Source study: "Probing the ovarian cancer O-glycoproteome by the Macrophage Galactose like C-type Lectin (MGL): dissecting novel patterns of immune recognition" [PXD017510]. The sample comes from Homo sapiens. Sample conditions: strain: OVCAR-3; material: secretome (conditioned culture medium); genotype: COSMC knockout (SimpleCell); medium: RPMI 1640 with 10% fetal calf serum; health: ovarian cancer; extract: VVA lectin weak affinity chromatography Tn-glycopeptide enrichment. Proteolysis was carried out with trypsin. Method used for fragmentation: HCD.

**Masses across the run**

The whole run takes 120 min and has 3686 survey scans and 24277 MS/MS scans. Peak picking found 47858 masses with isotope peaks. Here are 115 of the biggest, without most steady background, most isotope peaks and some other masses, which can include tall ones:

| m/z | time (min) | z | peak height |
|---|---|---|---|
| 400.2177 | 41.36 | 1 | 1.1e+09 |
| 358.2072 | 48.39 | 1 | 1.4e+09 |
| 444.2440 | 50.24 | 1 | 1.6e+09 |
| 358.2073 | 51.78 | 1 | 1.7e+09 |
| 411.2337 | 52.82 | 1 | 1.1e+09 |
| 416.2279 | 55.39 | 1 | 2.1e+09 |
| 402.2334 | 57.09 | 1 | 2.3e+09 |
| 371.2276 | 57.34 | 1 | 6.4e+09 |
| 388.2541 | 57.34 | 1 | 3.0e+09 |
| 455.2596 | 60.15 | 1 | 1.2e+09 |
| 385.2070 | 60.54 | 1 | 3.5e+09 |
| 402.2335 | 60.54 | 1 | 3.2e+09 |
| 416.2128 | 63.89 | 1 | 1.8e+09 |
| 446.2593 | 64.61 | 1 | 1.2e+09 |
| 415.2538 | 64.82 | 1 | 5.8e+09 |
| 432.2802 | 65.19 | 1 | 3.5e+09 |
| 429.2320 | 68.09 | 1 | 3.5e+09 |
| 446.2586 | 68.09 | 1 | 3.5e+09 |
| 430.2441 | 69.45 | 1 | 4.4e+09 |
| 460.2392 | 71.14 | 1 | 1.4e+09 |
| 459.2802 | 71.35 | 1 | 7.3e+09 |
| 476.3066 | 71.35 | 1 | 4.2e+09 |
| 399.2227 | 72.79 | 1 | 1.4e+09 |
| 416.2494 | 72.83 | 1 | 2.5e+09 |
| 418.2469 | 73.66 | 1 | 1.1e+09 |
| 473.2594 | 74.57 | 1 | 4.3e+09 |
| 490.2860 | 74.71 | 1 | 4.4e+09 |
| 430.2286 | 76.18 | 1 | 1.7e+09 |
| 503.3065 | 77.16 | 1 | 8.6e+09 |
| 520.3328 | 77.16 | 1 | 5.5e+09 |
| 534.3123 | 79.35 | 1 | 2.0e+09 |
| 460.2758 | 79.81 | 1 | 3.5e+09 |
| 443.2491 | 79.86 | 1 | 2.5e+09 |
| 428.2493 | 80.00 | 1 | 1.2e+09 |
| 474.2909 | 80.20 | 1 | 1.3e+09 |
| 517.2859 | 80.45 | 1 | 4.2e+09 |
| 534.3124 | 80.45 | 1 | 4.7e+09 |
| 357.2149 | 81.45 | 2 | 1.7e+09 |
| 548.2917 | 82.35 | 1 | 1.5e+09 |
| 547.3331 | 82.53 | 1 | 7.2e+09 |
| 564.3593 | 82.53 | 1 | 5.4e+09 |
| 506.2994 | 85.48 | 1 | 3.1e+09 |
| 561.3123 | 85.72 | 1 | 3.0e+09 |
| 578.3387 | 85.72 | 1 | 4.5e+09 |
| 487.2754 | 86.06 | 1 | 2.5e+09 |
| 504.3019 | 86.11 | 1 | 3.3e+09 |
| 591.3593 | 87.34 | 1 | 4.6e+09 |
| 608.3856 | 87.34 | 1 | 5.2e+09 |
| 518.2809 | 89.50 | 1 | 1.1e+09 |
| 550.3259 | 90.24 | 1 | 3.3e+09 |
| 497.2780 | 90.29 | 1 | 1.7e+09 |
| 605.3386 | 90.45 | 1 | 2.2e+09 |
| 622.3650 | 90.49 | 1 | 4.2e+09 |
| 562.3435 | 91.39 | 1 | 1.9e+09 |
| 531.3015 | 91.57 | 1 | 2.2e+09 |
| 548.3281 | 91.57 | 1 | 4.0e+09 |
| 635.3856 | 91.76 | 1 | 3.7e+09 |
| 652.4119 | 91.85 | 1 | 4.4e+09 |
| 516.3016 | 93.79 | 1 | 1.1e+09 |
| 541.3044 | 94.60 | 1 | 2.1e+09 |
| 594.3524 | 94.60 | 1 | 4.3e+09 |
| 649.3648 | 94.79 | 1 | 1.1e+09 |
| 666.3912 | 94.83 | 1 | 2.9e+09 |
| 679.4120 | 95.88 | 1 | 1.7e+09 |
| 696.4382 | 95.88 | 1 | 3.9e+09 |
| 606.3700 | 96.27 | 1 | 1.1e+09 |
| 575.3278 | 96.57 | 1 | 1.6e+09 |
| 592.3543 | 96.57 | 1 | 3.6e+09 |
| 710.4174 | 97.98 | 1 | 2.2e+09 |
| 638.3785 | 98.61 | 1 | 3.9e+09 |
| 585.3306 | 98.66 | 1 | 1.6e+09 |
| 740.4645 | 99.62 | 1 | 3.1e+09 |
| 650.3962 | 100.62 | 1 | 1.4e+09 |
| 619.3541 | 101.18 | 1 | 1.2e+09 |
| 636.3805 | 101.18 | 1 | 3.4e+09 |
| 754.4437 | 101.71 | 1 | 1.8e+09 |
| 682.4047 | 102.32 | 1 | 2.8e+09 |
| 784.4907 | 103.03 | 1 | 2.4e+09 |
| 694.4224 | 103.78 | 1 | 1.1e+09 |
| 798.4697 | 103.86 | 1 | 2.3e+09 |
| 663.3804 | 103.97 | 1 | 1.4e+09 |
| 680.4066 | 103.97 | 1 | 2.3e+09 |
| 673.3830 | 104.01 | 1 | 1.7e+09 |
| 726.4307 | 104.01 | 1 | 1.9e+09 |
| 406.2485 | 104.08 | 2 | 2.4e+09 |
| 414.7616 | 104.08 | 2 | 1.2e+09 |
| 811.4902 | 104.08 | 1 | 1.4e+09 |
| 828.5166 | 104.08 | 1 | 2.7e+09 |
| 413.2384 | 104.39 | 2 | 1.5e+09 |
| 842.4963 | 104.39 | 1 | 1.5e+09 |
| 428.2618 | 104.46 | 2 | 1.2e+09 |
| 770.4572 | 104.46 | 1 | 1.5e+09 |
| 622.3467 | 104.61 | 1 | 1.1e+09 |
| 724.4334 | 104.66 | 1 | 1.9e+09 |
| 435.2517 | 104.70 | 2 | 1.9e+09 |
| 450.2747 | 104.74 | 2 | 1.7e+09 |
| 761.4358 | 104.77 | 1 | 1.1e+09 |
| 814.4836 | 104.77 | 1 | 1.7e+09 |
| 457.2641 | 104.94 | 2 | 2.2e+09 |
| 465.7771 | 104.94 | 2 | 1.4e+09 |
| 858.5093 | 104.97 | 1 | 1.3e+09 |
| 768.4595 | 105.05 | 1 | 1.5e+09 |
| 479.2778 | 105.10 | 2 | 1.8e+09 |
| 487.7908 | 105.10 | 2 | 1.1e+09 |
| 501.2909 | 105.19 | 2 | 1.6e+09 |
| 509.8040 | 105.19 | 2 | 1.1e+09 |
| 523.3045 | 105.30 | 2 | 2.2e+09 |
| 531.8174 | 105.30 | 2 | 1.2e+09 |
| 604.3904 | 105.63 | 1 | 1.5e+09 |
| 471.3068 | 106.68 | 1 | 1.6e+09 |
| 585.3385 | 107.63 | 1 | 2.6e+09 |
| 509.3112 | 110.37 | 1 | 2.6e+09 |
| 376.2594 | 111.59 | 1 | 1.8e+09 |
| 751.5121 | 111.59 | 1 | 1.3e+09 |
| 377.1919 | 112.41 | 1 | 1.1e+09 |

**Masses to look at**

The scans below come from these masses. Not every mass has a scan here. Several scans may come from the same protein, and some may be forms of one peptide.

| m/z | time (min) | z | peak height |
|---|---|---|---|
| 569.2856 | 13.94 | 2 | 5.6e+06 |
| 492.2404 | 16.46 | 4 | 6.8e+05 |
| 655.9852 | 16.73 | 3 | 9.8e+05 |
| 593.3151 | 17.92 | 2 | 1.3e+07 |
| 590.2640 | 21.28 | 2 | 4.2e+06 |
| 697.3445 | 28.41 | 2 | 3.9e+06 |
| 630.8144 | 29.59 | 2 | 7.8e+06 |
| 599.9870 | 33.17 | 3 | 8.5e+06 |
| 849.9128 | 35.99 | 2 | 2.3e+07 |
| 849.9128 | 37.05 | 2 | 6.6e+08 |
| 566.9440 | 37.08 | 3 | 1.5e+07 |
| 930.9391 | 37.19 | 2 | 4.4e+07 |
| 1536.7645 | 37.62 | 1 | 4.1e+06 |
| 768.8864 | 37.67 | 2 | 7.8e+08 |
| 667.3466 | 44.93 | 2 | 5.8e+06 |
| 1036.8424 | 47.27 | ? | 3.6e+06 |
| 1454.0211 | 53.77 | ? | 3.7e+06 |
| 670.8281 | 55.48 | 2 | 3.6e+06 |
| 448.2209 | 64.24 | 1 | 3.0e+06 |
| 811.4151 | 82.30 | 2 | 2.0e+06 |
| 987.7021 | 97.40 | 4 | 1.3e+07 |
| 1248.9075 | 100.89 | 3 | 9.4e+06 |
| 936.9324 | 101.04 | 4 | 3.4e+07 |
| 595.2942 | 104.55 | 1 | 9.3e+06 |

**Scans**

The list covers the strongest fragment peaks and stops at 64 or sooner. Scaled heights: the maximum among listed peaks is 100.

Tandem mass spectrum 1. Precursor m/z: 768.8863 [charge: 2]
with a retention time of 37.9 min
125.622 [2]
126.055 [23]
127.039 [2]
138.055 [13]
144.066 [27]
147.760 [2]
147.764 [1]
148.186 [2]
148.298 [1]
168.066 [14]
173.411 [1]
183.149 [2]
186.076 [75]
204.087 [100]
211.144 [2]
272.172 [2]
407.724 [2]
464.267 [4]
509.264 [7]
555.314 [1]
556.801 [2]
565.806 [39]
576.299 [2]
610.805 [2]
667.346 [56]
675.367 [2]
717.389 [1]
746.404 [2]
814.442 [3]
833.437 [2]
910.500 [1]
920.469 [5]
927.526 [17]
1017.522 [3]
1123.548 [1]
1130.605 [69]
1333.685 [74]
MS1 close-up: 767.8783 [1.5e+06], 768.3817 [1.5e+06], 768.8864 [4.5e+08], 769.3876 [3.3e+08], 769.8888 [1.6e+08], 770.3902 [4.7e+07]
Fragment ions: 272.172 is y2; 717.389 is y7; 814.442 is y8; 407.724 is y8(2+); 211.144 is b2; 555.314 is b6; 183.149 is a2; 138.055 is HexNAc fragment; 144.066 is HexNAc fragment; 168.066 is HexNAc-2H2O; 186.076 is HexNAc-H2O; 204.087 is HexNAc; 464.267 is Y0(2+); 565.806 is Y1(2+); 927.526 is Y0; 1130.605 is Y1
Hits:
* LPSSAVTPR + O-linked sugar of composition HexNAc3 (+609.238 Da) (site open), probability 90%
Protein: Agrin (AGRN, O00468)

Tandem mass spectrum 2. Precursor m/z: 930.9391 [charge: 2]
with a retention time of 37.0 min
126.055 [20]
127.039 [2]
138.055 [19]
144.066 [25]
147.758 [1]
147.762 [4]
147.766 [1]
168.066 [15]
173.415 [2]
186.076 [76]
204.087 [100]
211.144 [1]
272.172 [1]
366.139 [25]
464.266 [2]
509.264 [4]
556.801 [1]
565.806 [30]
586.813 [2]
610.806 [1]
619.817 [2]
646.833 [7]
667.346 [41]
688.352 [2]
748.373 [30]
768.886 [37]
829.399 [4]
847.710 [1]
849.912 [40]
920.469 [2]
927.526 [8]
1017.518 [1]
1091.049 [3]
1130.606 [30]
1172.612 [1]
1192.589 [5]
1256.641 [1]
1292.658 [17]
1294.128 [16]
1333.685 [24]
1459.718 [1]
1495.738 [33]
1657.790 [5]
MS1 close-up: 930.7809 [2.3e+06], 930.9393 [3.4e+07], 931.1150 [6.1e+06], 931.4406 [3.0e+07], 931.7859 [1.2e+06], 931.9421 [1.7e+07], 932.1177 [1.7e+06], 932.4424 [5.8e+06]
Fragment ions: nothing assigned
Hits: unknown

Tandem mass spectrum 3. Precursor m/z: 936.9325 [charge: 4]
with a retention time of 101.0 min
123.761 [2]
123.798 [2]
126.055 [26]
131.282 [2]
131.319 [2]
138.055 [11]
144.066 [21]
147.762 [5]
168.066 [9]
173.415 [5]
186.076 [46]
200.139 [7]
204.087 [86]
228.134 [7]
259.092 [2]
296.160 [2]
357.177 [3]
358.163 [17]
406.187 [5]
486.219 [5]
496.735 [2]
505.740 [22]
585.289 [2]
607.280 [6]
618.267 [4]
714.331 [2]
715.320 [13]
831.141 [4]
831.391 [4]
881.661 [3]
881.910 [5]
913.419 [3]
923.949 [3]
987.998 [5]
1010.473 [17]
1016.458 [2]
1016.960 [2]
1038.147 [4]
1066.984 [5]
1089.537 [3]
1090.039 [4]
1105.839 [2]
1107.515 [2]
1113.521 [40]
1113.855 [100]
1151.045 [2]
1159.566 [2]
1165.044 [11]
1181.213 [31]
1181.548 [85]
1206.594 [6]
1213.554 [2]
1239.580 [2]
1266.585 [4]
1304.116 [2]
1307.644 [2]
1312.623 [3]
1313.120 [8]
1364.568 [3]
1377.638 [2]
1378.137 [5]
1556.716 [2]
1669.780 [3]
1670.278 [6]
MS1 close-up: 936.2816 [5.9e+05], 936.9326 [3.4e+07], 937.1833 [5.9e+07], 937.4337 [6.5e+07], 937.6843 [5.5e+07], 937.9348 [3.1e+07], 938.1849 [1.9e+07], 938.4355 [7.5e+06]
Fragment ions: 406.187 is y3; 618.267 is y5; 715.320 is y6; 358.163 is y6(2+); 913.419 is y8; 1010.473 is y9; 505.740 is y9(2+); 1206.594 is y11; 1307.644 is y12; 923.949 is y17(2+); 987.998 is y18(2+); 1159.566 is y21(2+); 1239.580 is y22(2+); 1313.120 is y23(2+); 1377.638 is y24(2+); 228.134 is b2; 357.177 is b3; 486.219 is b4; 585.289 is b5; 714.331 is b6; 1364.568 is b11; 1016.458 is b17(2+); 1066.984 is b18(2+); 1165.044 is b20(2+); 1312.623 is b23(2+); 496.735 is y9-H2O(2+); 1151.045 is y21-NH3(2+); 1304.116 is b23-NH3(2+); 200.139 is a2; 138.055 is HexNAc fragment; 144.066 is HexNAc fragment; 168.066 is HexNAc-2H2O; 186.076 is HexNAc-H2O; 204.087 is HexNAc; 1113.521 is Y0(3+); 1181.213 is Y1(3+); 1669.780 is Y0(2+); 259.092 is internal EE; 296.160 is internal PPT; 1016.960 is b17(2+) isotope; 1113.855 is Y0(3+) isotope; 1181.548 is Y1(3+) isotope; 1378.137 is y24(2+) isotope; 1670.278 is Y0(2+) isotope
Hits:
* NLEEVEFC[+57.0215]VEDKPGTHFTPVPPTPPDAC[+57.0215]R plus O-linked sugar of composition HexNAc2 (+406.159 Da), site not determined, probability 90%
Protein: Agrin (AGRN, O00468)

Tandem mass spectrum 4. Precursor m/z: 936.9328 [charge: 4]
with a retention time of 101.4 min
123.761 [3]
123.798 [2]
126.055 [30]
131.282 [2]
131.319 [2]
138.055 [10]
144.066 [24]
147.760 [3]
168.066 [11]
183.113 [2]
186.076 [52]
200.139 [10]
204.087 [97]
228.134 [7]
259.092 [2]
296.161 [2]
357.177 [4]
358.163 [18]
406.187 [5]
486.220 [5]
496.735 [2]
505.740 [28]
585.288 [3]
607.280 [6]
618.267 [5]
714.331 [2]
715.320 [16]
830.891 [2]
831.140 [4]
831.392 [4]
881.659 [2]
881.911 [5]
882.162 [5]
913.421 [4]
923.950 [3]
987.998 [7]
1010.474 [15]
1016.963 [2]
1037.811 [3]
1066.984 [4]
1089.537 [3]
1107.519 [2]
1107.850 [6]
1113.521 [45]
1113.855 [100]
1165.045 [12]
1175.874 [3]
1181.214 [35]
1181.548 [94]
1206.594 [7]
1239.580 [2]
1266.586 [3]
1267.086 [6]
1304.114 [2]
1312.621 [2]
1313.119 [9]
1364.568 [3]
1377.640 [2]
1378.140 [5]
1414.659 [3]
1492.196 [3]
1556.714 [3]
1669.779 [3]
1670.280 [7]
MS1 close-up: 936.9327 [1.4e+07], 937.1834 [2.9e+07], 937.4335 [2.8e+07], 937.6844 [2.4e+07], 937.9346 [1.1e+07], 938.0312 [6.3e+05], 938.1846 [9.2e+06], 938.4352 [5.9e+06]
Fragment ions: 406.187 is y3; 618.267 is y5; 715.320 is y6; 358.163 is y6(2+); 913.421 is y8; 1010.474 is y9; 505.740 is y9(2+); 1206.594 is y11; 923.950 is y17(2+); 987.998 is y18(2+); 1239.580 is y22(2+); 1313.119 is y23(2+); 1377.640 is y24(2+); 1037.811 is y27(3+); 228.134 is b2; 357.177 is b3; 486.220 is b4; 585.288 is b5; 714.331 is b6; 1364.568 is b11; 1066.984 is b18(2+); 1165.045 is b20(2+); 1312.621 is b23(2+); 496.735 is y9-H2O(2+); 1304.114 is b23-NH3(2+); 200.139 is a2; 138.055 is HexNAc fragment; 144.066 is HexNAc fragment; 168.066 is HexNAc-2H2O; 186.076 is HexNAc-H2O; 204.087 is HexNAc; 1113.521 is Y0(3+); 1181.214 is Y1(3+); 1669.779 is Y0(2+); 259.092 is internal EE; 296.161 is internal PPT; 1113.855 is Y0(3+) isotope; 1181.548 is Y1(3+) isotope; 1378.140 is y24(2+) isotope; 1670.280 is Y0(2+) isotope
Hits:
* NLEEVEFC[+57.0215]VEDKPGTHFTPVPPTPPDAC[+57.0215]R, carrying O-linked sugar of composition HexNAc2 (+406.159 Da) at an undetermined site, probability 90%
Protein: Agrin (AGRN, O00468)

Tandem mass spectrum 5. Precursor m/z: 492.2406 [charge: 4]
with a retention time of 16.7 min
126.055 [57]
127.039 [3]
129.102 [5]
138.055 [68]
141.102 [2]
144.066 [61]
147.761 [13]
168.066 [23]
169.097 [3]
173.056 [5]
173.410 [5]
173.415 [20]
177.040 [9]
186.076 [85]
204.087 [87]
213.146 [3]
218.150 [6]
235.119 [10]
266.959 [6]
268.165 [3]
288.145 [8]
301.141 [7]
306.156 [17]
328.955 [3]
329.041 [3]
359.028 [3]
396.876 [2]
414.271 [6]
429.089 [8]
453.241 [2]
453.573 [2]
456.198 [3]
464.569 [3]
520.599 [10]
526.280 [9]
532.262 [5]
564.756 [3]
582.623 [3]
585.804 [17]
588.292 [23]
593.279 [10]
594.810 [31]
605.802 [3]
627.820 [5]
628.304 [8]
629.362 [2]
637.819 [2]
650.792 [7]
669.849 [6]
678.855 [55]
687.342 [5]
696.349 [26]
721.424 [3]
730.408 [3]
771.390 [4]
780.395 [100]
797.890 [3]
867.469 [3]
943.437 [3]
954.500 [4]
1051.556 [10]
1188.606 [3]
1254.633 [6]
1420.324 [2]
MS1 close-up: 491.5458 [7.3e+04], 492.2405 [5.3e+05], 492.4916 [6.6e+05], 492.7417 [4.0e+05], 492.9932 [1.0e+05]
Fragment ions: 218.150 is y2; 414.271 is y4; 629.362 is y6; 730.408 is y7; 867.469 is y8; 954.500 is y9; 1051.556 is y10; 526.280 is y10(2+); 1188.606 is y11; 594.810 is y11(2+); 396.876 is y11(3+); 169.097 is b2; 306.156 is b3; 943.437 is b9; 605.802 is b12(2+); 129.102 is y1-H2O; 585.804 is y11-H2O(2+); 288.145 is b3-H2O; 141.102 is a2; 138.055 is HexNAc fragment; 144.066 is HexNAc fragment; 168.066 is HexNAc-2H2O; 186.076 is HexNAc-H2O; 204.087 is HexNAc; 520.599 is Y1(3+); 678.855 is Y0(2+); 780.395 is Y1(2+); 235.119 is internal PH; 268.165 is internal PVA
Hits:
* APHPSHTSQPVAK with O-linked sugar of composition HexNAc3 (+609.238 Da) (unlocalised), probability 90%
Protein: Agrin (AGRN, O00468)

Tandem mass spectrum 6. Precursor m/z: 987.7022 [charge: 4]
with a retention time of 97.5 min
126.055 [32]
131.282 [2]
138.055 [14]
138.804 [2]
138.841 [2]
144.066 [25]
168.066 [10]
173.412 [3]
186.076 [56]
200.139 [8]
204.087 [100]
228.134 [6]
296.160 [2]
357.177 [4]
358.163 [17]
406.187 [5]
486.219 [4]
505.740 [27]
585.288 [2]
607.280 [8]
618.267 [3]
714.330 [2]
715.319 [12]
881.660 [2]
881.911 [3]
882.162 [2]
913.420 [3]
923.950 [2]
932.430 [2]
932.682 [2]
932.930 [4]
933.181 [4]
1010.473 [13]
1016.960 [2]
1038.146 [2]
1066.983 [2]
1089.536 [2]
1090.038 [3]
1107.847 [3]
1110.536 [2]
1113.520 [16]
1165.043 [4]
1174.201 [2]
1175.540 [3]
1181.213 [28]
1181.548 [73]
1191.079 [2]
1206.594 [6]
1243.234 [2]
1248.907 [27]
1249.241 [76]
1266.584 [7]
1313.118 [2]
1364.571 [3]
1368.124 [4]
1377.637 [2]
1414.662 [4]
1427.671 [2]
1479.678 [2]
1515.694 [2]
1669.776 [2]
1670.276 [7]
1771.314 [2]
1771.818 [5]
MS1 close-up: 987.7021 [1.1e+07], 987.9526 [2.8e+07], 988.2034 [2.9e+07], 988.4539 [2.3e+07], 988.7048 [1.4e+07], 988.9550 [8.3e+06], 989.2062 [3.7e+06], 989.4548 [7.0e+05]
Fragment ions: 406.187 is y3; 618.267 is y5; 715.319 is y6; 358.163 is y6(2+); 913.420 is y8; 1010.473 is y9; 505.740 is y9(2+); 1206.594 is y11; 923.950 is y17(2+); 1313.118 is y23(2+); 1377.637 is y24(2+); 228.134 is b2; 357.177 is b3; 486.219 is b4; 585.288 is b5; 714.330 is b6; 1364.571 is b11; 1066.983 is b18(2+); 1165.043 is b20(2+); 200.139 is a2; 138.055 is HexNAc fragment; 144.066 is HexNAc fragment; 168.066 is HexNAc-2H2O; 186.076 is HexNAc-H2O; 204.087 is HexNAc; 1113.520 is Y0(3+); 1181.213 is Y1(3+); 1669.776 is Y0(2+); 1771.314 is Y1(2+); 296.160 is internal PPT; 1181.548 is Y1(3+) isotope; 1670.276 is Y0(2+) isotope; 1771.818 is Y1(2+) isotope
Hits:
* NLEEVEFC[+57.0215]VEDKPGTHFTPVPPTPPDAC[+57.0215]R with O-linked sugar of composition HexNAc3 (+609.238 Da); the site is not settled, probability 90%
Protein: Agrin (AGRN, O00468)

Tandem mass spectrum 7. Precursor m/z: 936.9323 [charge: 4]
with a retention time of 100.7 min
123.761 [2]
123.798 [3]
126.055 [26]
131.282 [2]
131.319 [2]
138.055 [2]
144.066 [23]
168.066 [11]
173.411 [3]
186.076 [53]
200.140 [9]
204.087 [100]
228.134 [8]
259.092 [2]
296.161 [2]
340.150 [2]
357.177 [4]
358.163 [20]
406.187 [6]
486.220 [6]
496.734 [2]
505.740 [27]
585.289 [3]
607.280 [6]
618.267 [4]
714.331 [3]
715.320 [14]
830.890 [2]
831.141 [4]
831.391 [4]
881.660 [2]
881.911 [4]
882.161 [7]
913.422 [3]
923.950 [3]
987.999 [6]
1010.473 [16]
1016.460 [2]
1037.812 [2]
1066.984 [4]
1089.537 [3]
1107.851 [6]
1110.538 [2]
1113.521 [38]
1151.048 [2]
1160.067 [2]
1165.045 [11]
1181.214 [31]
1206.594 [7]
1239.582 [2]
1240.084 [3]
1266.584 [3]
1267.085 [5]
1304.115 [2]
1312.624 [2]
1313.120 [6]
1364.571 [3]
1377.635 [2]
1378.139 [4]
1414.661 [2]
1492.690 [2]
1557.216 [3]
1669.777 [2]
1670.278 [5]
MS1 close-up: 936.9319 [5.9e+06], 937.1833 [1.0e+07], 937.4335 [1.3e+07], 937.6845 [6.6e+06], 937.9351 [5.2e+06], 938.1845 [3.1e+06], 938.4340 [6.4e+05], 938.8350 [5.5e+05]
Fragment ions: 406.187 is y3; 618.267 is y5; 715.320 is y6; 358.163 is y6(2+); 913.422 is y8; 1010.473 is y9; 505.740 is y9(2+); 1206.594 is y11; 1313.120 is y20(2+); 228.134 is b2; 357.177 is b3; 486.220 is b4; 585.289 is b5; 714.331 is b6; 1364.571 is b11; 1670.278 is b26(2+); 496.734 is y9-H2O(2+); 1239.582 is y19-H2O(2+); 1240.084 is y19-NH3(2+); 1304.115 is y20-H2O(2+); 340.150 is b3-NH3; 200.140 is a2; 296.161 is internal PPT
Hits:
* NLEEVEFC[+57.0215]VEDKPGT[+203.0794]HFT[+203.0794]PVPPTPPDAC[+57.0215]R, probability 90%
Protein: Agrin (AGRN, O00468)

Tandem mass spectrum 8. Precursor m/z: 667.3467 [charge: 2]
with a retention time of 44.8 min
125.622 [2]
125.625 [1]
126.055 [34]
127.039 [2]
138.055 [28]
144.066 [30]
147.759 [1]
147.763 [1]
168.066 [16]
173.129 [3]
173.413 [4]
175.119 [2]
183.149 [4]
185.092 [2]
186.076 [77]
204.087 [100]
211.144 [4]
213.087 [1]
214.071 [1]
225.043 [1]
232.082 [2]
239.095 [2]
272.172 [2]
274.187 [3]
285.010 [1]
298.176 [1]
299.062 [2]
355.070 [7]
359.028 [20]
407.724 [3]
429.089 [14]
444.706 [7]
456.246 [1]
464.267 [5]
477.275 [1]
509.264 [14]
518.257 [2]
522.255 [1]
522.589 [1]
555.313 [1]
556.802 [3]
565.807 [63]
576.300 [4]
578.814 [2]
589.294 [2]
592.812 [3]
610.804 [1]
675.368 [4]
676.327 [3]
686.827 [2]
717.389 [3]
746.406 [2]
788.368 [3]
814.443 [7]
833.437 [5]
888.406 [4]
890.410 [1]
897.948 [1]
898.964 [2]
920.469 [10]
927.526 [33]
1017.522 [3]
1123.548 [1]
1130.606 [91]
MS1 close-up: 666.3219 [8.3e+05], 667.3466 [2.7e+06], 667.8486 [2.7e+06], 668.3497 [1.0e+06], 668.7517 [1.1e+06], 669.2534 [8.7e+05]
Fragment ions: 175.119 is y1; 272.172 is y2; 717.389 is y7; 814.443 is y8; 407.724 is y8(2+); 211.144 is b2; 298.176 is b3; 456.246 is b5; 555.313 is b6; 183.149 is a2; 138.055 is HexNAc fragment; 144.066 is HexNAc fragment; 168.066 is HexNAc-2H2O; 186.076 is HexNAc-H2O; 204.087 is HexNAc; 464.267 is Y0(2+); 565.807 is Y1(2+); 927.526 is Y0; 1130.606 is Y1; 185.092 is internal PS
Hits:
* LPSSAVTPR plus O-linked sugar of composition HexNAc2 (+406.159 Da), site not determined, probability 90%
Protein: Agrin (AGRN, O00468)

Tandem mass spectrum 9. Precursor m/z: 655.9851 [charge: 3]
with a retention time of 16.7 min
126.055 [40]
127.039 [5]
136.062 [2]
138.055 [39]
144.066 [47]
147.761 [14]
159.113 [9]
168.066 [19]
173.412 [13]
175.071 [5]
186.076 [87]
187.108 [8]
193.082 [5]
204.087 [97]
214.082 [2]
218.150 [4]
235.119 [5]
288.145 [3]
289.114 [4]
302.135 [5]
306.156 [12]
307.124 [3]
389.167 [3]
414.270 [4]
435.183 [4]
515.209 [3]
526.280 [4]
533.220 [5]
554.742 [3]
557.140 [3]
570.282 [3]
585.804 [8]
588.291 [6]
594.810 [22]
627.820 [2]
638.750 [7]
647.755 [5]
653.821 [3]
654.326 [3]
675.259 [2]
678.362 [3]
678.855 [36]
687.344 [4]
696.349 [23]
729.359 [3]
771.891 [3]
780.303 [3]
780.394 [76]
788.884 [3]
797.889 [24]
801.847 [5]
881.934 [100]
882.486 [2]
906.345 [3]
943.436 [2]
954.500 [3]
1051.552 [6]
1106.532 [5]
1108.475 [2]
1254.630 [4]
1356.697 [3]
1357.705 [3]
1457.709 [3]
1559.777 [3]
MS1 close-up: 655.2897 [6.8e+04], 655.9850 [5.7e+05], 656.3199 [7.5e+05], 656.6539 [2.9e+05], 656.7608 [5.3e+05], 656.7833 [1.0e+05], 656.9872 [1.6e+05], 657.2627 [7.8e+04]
Fragment ions: 218.150 is y2; 159.113 is y3(2+); 414.270 is y4; 954.500 is y9; 1051.552 is y10; 526.280 is y10(2+); 594.810 is y11(2+); 306.156 is b3; 943.436 is b9; 570.282 is b11(2+); 585.804 is y11-H2O(2+); 288.145 is b3-H2O; 138.055 is HexNAc fragment; 144.066 is HexNAc fragment; 168.066 is HexNAc-2H2O; 186.076 is HexNAc-H2O; 204.087 is HexNAc; 678.855 is Y0(2+); 780.394 is Y1(2+); 1356.697 is Y0; 1559.777 is Y1; 235.119 is internal PH; 1357.705 is Y0 isotope
Hits:
* APHPSHTSQPVAK, carrying O-linked sugar of composition HexNAc3 (+609.238 Da) at an undetermined site, probability 90%
Protein: Agrin (AGRN, O00468)

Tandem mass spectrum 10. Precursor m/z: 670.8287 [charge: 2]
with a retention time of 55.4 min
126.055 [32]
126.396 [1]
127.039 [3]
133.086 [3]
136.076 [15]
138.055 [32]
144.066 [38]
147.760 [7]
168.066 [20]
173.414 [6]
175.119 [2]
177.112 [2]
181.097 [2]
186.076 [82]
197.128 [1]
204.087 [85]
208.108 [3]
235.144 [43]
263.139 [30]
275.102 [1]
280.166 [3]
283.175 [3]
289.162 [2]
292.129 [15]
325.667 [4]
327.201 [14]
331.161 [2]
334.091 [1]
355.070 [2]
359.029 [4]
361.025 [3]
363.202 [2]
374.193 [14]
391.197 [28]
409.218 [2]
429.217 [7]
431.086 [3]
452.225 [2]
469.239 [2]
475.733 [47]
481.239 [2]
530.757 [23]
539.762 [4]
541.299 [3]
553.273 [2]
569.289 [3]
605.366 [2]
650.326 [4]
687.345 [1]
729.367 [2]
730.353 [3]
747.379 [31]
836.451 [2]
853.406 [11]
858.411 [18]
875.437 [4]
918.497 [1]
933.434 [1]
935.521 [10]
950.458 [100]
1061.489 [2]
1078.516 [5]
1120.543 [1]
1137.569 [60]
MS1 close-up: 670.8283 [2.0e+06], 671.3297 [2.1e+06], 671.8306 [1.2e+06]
Fragment ions: 175.119 is y1; 289.162 is y2; 452.225 is y3; 553.273 is y4; 650.326 is y5; 325.667 is y5(2+); 747.379 is y6; 374.193 is y6(2+); 875.437 is y7; 263.139 is b2; 391.197 is b3; 729.367 is y6-H2O; 730.353 is y6-NH3; 858.411 is y7-NH3; 429.217 is y7-H2O(2+); 235.144 is a2; 363.202 is a3; 138.055 is HexNAc fragment; 144.066 is HexNAc fragment; 168.066 is HexNAc-2H2O; 186.076 is HexNAc-H2O; 204.087 is HexNAc; 569.289 is Y0(2+); 1137.569 is Y0; 292.129 is internal YQ; 136.076 is Imm-Y
Hits:
* VYQPPT[+203.0794]YNR, probability 90%
Protein: Angiopoietin-related protein 2 (ANGPTL2, Q9UKU9)

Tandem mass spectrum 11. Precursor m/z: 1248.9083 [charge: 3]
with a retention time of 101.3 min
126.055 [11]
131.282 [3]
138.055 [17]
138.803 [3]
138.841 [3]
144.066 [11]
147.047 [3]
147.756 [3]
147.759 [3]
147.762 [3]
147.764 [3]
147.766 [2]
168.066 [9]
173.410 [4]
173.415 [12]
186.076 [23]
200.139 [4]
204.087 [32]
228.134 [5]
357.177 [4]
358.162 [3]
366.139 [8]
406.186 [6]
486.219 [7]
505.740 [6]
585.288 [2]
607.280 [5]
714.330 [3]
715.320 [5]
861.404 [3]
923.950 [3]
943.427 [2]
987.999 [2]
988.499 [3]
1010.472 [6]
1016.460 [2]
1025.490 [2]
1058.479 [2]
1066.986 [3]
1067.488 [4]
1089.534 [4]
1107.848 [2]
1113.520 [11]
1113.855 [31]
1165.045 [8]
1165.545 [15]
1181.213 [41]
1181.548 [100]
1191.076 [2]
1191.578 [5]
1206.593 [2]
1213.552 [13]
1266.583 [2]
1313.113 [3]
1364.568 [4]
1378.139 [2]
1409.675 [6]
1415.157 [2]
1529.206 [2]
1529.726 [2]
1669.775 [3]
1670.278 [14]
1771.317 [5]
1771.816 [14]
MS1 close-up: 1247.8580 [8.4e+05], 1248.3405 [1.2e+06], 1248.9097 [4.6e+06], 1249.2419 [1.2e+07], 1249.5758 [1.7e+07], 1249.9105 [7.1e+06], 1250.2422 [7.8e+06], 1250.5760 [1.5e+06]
Fragment ions: 406.186 is y3; 715.320 is y6; 358.162 is y6(2+); 1213.552 is y9; 607.280 is y9(2+); 1409.675 is y11; 1191.076 is y18(2+); 1313.113 is y20(2+); 228.134 is b2; 357.177 is b3; 486.219 is b4; 585.288 is b5; 714.330 is b6; 861.404 is b7; 1364.568 is b11; 1016.460 is b17(2+); 1266.583 is b20(2+); 1670.278 is b26(2+); 200.139 is a2; 1191.578 is y18(2+) isotope
Hits:
* NLEEVEFC[+57.0215]VEDKPGTHFT[+203.0794]PVPPT[+203.0794]PPDAC[+57.0215]R, probability 35%
Protein: Agrin (AGRN, O00468), if the peptide is right

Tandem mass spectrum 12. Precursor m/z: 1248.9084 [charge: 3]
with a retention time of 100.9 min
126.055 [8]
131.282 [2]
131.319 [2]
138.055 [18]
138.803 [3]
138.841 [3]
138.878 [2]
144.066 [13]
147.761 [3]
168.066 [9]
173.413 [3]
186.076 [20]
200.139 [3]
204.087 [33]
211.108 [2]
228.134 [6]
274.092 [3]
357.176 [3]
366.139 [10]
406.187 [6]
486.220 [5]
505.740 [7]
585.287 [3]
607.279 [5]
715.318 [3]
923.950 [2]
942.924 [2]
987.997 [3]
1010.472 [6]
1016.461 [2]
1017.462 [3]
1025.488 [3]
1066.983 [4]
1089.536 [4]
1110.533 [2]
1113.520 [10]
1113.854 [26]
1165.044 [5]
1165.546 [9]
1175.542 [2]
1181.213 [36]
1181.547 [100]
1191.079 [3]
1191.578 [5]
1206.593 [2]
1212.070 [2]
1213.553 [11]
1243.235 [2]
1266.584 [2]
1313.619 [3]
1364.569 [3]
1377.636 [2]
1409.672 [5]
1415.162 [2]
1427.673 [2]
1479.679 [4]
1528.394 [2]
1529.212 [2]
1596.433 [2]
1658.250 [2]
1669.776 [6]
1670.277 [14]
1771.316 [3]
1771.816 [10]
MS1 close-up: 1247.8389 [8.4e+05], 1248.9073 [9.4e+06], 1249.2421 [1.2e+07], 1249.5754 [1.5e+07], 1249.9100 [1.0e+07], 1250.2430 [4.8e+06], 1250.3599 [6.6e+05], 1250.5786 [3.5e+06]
Fragment ions: 406.187 is y3; 715.318 is y6; 1213.553 is y9; 607.279 is y9(2+); 1409.672 is y11; 1191.079 is y18(2+); 228.134 is b2; 357.176 is b3; 486.220 is b4; 585.287 is b5; 1364.569 is b11; 942.924 is b16(2+); 1016.461 is b17(2+); 1266.584 is b20(2+); 1670.277 is b26(2+); 211.108 is b2-NH3; 200.139 is a2; 1243.235 is p-NH3(3+); 1191.578 is y18(2+) isotope
Hits:
* NLEEVEFC[+57.0215]VEDKPGTHFT[+203.0794]PVPPT[+203.0794]PPDAC[+57.0215]R, probability 40%
Protein: Agrin (AGRN, O00468), if the peptide is right

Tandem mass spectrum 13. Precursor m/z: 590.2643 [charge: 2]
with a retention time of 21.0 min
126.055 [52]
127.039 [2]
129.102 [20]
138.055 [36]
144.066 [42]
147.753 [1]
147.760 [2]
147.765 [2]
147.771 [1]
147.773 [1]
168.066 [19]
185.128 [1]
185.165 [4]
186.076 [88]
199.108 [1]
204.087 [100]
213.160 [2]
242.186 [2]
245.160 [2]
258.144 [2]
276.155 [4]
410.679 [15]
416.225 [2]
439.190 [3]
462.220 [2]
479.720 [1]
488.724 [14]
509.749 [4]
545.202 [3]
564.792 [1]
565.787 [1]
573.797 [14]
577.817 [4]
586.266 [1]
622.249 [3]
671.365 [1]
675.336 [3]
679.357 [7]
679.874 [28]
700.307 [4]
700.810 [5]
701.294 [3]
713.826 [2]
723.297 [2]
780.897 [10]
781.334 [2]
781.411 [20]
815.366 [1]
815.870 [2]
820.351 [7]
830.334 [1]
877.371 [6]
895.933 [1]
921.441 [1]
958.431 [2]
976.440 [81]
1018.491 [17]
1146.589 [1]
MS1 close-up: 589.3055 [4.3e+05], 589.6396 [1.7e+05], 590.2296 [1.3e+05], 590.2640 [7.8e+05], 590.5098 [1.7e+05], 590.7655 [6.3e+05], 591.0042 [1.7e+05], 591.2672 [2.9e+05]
Fragment ions: 276.155 is y2; 462.220 is y4; 622.249 is y5; 723.297 is y6; 820.351 is y7; 410.679 is y7(2+); 877.371 is y8; 439.190 is y8(2+); 586.266 is b6; 701.294 is b7; 830.334 is b8; 258.144 is y2-H2O; 129.102 is a2; 138.055 is HexNAc fragment; 144.066 is HexNAc fragment; 168.066 is HexNAc-2H2O; 186.076 is HexNAc-H2O; 204.087 is HexNAc; 488.724 is Y0(2+); 976.440 is Y0; 199.108 is internal PT; 545.202 is internal PTC[+57.0215]AD
Hits:
* VGPT[+203.0794]C[+57.0215]ADEK, probability 90%
Protein: Agrin (AGRN, O00468)

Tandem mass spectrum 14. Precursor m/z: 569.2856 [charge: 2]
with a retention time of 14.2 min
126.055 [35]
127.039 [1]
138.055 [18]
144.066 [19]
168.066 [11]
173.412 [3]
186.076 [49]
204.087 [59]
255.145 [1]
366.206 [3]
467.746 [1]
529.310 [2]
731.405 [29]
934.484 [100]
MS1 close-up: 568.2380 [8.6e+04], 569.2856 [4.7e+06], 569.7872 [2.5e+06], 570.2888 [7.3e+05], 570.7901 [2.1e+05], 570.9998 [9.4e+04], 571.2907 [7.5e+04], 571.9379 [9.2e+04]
Fragment ions: nothing assigned
Hits: unidentified

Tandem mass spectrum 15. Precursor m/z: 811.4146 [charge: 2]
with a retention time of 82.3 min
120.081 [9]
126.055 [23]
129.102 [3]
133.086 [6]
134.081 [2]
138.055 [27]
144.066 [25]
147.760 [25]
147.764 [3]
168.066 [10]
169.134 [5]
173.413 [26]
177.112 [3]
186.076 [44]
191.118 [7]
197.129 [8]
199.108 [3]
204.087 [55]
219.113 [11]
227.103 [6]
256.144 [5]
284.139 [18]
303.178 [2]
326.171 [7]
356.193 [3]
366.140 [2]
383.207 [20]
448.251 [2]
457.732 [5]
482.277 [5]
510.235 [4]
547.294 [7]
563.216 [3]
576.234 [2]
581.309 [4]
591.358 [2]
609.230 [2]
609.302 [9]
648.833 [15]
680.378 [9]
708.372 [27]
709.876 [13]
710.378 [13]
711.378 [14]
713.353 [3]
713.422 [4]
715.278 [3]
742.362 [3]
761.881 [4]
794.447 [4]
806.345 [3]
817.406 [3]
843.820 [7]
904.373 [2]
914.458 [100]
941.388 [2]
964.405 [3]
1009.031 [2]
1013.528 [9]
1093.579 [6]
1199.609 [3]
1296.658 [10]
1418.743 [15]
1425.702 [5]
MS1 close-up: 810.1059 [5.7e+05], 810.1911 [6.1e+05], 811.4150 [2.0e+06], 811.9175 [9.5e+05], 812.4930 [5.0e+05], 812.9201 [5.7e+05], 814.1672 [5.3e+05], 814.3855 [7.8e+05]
Fragment ions: 817.406 is y6; 914.458 is y7; 457.732 is y7(2+); 1013.528 is y8; 1199.609 is y9; 1296.658 is y10; 648.833 is y10(2+); 1425.702 is y11; 713.353 is y11(2+); 761.881 is y12(2+); 197.129 is b2; 326.171 is b3; 609.302 is b5; 708.372 is b6; 169.134 is a2; 581.309 is a5; 680.378 is a6; 383.207 is internal PWV; 510.235 is internal PEPW
Hits:
* VPEPWVPPS[+203.0794]SAPR, probability 45%
* VPEPWVPPSS[+203.0794]APR, probability 40%
Same sequence; the site is what is uncertain.
Protein: Junctional sarcoplasmic reticulum protein 1 (JSRP1, Q96MG2)

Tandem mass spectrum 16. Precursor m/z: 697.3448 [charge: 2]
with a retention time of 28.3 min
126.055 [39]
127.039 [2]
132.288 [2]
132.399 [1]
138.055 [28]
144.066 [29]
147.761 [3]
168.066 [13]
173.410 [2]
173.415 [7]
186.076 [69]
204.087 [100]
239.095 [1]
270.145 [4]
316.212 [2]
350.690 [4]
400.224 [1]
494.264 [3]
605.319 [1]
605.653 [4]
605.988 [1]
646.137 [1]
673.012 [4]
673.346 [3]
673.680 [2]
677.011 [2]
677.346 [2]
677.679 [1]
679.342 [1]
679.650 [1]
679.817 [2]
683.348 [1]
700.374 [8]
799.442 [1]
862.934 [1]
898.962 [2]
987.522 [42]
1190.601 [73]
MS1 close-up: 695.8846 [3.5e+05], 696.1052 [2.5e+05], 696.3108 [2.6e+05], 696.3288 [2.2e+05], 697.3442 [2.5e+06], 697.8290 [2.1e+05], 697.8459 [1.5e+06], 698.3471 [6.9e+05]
Fragment ions: nothing assigned
Hits: unassigned

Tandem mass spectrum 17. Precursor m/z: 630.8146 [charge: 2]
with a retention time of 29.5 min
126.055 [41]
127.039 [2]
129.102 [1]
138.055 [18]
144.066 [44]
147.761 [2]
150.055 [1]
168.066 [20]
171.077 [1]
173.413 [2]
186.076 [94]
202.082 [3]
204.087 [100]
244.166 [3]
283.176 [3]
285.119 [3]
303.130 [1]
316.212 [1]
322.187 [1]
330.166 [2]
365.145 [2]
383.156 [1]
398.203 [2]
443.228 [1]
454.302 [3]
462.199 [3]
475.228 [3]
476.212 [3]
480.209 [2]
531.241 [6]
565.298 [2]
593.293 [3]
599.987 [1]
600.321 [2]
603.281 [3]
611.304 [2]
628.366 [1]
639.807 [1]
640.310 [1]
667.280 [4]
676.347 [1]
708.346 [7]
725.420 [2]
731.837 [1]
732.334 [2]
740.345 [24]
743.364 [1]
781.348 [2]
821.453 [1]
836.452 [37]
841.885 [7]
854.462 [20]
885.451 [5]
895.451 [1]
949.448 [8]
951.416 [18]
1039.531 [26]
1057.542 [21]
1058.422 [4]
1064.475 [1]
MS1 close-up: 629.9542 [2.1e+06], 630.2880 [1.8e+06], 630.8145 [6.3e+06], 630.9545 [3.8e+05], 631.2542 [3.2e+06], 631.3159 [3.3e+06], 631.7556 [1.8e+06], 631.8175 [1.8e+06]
Fragment ions: 244.166 is y2; 454.302 is y4; 628.366 is y6; 725.420 is y7; 611.304 is b6; 129.102 is y1-H2O; 383.156 is b4-H2O; 480.209 is b5-H2O; 593.293 is b6-H2O; 138.055 is HexNAc fragment; 144.066 is HexNAc fragment; 168.066 is HexNAc-2H2O; 186.076 is HexNAc-H2O; 204.087 is HexNAc; 854.462 is Y0; 1057.542 is Y1
Hits:
* EPSSPLPK, carrying O-linked sugar of composition HexNAc2 (+406.159 Da) at an undetermined site, probability 90%
Protein: Junctional sarcoplasmic reticulum protein 1 (JSRP1, Q96MG2)

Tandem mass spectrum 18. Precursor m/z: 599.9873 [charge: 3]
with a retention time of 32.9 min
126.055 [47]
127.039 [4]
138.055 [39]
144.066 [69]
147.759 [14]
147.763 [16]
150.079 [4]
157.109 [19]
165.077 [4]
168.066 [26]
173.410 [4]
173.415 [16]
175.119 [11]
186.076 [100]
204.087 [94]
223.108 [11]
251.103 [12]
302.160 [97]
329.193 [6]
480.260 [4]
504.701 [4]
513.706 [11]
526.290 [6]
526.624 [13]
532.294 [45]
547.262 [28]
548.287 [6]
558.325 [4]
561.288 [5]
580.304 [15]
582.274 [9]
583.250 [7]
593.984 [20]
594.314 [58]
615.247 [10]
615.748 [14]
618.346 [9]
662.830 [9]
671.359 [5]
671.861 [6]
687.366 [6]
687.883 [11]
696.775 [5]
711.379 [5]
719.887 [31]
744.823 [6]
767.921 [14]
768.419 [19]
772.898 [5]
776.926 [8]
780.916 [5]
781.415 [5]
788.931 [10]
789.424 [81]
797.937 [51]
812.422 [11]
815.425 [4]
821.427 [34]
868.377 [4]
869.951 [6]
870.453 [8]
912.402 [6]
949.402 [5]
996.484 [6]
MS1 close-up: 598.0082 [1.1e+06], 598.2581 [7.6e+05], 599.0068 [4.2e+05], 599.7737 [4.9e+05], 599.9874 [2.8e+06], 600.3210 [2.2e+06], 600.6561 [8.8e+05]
Fragment ions: 175.119 is y1; 329.193 is y3; 772.898 is y11(2+); 821.427 is y12(2+); 812.422 is b12(2+); 157.109 is y1-H2O; 593.984 is p-H2O(3+); 594.314 is p-NH3(3+)
Hits:
* RPPT[+203.0794]T[+203.0794]APSRVPGR, probability 15%
* RPPT[+203.0794]TAPS[+203.0794]RVPGR, probability 10%
* RPPTT[+203.0794]APS[+203.0794]RVPGR, probability 10%
Same sequence; the site is what is uncertain.
Protein: Agrin (AGRN, O00468), if the peptide is right

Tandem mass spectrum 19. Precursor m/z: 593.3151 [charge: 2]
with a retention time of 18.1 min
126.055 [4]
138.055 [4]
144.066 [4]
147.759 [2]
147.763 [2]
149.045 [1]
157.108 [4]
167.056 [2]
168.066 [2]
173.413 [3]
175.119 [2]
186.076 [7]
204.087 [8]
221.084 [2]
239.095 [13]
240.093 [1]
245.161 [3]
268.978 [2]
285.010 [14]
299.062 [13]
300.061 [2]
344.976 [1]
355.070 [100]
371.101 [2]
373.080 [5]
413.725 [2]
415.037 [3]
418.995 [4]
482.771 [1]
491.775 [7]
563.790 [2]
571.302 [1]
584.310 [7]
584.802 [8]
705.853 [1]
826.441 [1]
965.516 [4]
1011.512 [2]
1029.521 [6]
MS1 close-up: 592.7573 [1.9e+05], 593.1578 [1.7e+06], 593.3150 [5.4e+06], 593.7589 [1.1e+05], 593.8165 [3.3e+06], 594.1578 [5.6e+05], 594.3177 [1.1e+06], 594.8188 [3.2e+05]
Fragment ions: 175.119 is y1; 1029.521 is y8; 1011.512 is b8; 157.108 is y1-H2O; 584.310 is p-H2O(2+); 584.802 is p-NH3(2+)
Hits:
* RPPTTAPS[+203.0794]R, probability 15%
* RPPT[+203.0794]TAPSR, probability 10%
* RPPTT[+203.0794]APSR, probability 10%
Same sequence; the site is what is uncertain.
Protein: Agrin (AGRN, O00468), if the peptide is right

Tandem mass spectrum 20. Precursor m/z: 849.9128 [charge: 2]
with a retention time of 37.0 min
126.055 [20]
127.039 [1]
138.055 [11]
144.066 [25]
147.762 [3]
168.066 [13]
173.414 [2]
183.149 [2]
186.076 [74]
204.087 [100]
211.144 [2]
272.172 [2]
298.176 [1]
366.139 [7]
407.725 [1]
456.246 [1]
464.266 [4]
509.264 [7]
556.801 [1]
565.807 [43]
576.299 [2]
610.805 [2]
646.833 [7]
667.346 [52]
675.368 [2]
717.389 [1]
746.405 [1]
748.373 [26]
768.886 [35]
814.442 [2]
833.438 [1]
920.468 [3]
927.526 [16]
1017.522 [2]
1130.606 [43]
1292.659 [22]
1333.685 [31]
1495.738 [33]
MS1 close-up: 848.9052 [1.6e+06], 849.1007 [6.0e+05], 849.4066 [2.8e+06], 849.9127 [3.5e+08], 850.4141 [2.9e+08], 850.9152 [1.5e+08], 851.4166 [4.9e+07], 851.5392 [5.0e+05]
Fragment ions: 272.172 is y2; 717.389 is y7; 814.442 is y8; 407.725 is y8(2+); 211.144 is b2; 298.176 is b3; 456.246 is b5; 183.149 is a2; 138.055 is HexNAc fragment; 144.066 is HexNAc fragment; 168.066 is HexNAc-2H2O; 186.076 is HexNAc-H2O; 204.087 is HexNAc; 366.139 is HexHexNAc; 464.266 is Y0(2+); 565.807 is Y1(2+); 927.526 is Y0; 1130.606 is Y1
Hits:
* LPSSAVTPR with O-linked sugar of composition HexNAc3Hex1 (+771.291 Da) (unlocalised), probability 90%
Protein: Agrin (AGRN, O00468)

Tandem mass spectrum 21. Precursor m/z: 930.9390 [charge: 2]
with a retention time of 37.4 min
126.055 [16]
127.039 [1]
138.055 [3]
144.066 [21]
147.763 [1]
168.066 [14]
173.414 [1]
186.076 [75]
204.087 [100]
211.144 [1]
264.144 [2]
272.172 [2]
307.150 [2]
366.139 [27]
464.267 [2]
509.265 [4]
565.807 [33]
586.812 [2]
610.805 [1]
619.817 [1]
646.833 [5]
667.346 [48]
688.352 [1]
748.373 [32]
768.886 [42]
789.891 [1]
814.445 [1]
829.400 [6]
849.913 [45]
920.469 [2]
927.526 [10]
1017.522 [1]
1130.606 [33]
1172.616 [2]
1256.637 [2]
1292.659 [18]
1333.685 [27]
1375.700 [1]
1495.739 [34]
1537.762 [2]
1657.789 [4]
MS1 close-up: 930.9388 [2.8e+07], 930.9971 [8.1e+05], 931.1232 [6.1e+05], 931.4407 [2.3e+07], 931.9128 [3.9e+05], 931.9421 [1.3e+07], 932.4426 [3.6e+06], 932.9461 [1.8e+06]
Fragment ions: nothing assigned
Hits: no reliable match

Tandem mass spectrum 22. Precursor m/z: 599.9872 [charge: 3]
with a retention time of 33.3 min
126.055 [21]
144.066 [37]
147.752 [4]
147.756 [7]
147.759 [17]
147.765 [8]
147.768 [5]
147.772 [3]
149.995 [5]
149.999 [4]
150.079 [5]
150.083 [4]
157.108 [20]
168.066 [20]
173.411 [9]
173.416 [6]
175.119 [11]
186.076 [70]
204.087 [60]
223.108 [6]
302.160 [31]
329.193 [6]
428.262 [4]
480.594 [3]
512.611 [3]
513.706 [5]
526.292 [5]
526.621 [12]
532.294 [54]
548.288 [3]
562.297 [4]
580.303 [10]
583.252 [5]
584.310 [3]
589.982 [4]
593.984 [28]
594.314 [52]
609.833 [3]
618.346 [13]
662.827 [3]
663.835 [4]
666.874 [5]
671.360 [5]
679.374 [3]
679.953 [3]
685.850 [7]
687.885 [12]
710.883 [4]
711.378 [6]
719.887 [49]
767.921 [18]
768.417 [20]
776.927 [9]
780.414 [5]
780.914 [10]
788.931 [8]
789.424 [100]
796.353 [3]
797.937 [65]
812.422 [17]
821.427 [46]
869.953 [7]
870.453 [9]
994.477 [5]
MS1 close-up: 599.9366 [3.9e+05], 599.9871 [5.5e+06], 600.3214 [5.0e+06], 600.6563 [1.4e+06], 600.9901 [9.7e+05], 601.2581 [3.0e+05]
Fragment ions: 175.119 is y1; 329.193 is y3; 428.262 is y4; 821.427 is y12(2+); 685.850 is b9(2+); 812.422 is b12(2+); 157.108 is y1-H2O; 593.984 is p-H2O(3+); 594.314 is p-NH3(3+)
Hits:
* RPPT[+203.0794]T[+203.0794]APSRVPGR, probability 15%
* RPPT[+203.0794]TAPS[+203.0794]RVPGR, probability 10%
* RPPTT[+203.0794]APS[+203.0794]RVPGR, probability 10%
Same sequence; the site is what is uncertain.
Protein: Agrin (AGRN, O00468), if the peptide is right

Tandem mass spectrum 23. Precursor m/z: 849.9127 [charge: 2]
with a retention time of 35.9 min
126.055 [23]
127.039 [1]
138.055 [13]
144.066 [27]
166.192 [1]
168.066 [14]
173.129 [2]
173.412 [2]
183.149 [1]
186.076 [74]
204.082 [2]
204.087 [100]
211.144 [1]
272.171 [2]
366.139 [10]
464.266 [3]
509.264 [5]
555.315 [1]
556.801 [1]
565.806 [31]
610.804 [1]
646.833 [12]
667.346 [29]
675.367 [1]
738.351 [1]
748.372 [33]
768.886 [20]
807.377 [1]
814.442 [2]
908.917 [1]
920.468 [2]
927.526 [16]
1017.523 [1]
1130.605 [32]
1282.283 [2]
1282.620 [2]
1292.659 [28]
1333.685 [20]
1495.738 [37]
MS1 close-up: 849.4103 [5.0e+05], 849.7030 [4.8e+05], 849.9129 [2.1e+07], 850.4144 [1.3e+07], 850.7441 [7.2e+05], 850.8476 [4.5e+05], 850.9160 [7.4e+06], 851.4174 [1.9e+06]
Fragment ions: 272.171 is y2; 814.442 is y8; 211.144 is b2; 555.315 is b6; 183.149 is a2; 138.055 is HexNAc fragment; 144.066 is HexNAc fragment; 168.066 is HexNAc-2H2O; 186.076 is HexNAc-H2O; 204.087 is HexNAc; 366.139 is HexHexNAc; 464.266 is Y0(2+); 565.806 is Y1(2+); 927.526 is Y0; 1130.605 is Y1
Hits:
* LPSSAVTPR with O-linked sugar of composition HexNAc3Hex1 (+771.291 Da) (unlocalised), probability 90%
Protein: Agrin (AGRN, O00468)

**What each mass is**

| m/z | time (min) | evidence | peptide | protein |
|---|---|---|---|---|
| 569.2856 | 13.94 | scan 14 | no label | - |
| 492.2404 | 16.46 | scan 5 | APHPSHTSQPVAK plus O-linked sugar of composition HexNAc3 (+609.238 Da), site not determined | AGRN |
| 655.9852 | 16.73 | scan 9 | APHPSHTSQPVAK with O-linked sugar of composition HexNAc3 (+609.238 Da) (unlocalised) | AGRN |
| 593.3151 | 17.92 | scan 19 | RPPTTAPS[+203.0794]R (only a guess) | AGRN, if the peptide is right |
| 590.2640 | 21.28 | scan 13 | VGPT[+203.0794]C[+57.0215]ADEK | AGRN |
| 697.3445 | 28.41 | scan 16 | no label | - |
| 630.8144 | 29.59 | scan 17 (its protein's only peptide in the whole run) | EPSSPLPK and O-linked sugar of composition HexNAc2 (+406.159 Da), position not fixed by the fragments | JSRP1 (rests on one peptide) |
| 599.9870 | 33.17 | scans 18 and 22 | RPPT[+203.0794]T[+203.0794]APSRVPGR (only a guess) | AGRN, if the peptide is right |
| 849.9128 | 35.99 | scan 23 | LPSSAVTPR with O-linked sugar of composition HexNAc3Hex1 (+771.291 Da) (unlocalised) | AGRN |
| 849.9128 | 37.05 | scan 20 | LPSSAVTPR, carrying O-linked sugar of composition HexNAc3Hex1 (+771.291 Da) at an undetermined site | AGRN |
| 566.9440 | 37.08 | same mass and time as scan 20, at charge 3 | LPSSAVTPR with O-linked sugar of composition HexNAc3Hex1 (+771.291 Da); the site is not settled | AGRN |
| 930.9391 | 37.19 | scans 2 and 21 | no label | - |
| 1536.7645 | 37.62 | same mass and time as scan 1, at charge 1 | LPSSAVTPR + O-linked sugar of composition HexNAc3 (+609.238 Da) (site open) | AGRN |
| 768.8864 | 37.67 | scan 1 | LPSSAVTPR plus O-linked sugar of composition HexNAc3 (+609.238 Da), site not determined | AGRN |
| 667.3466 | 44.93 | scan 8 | LPSSAVTPR plus O-linked sugar of composition HexNAc2 (+406.159 Da), site not determined | AGRN |
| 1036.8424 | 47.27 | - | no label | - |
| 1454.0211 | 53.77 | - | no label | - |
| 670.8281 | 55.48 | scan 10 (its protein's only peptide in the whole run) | VYQPPT[+203.0794]YNR | ANGPTL2 (rests on one peptide) |
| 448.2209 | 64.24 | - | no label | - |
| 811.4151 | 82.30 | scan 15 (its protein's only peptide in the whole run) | VPEPWVPPS[+203.0794]SAPR (site uncertain) | JSRP1 (rests on one peptide) |
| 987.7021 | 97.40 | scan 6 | NLEEVEFC[+57.0215]VEDKPGTHFTPVPPTPPDAC[+57.0215]R and O-linked sugar of composition HexNAc3 (+609.238 Da), position not fixed by the fragments | AGRN |
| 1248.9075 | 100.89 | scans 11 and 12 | NLEEVEFC[+57.0215]VEDKPGTHFT[+203.0794]PVPPT[+203.0794]PPDAC[+57.0215]R (only a guess) | AGRN, if the peptide is right |
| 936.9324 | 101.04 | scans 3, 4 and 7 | NLEEVEFC[+57.0215]VEDKPGTHFTPVPPTPPDAC[+57.0215]R with O-linked sugar of composition HexNAc2 (+406.159 Da) (unlocalised) | AGRN |
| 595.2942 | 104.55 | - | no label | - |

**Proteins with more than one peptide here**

- Scans 1, 3, 4, 5, 6, 7, 8, 9, 13, 20 and 23: 4 peptides of Agrin (AGRN, O00468). These scans cover residues 145-173, 1279-1300 and 1581-1589 of its 2068 residues. Scans 11, 12, 18, 19 and 22 may belong here too.
- Scans 15 and 17: 2 peptides of Junctional sarcoplasmic reticulum protein 1 (JSRP1, Q96MG2). These scans cover residues 158-178 of its 331 residues.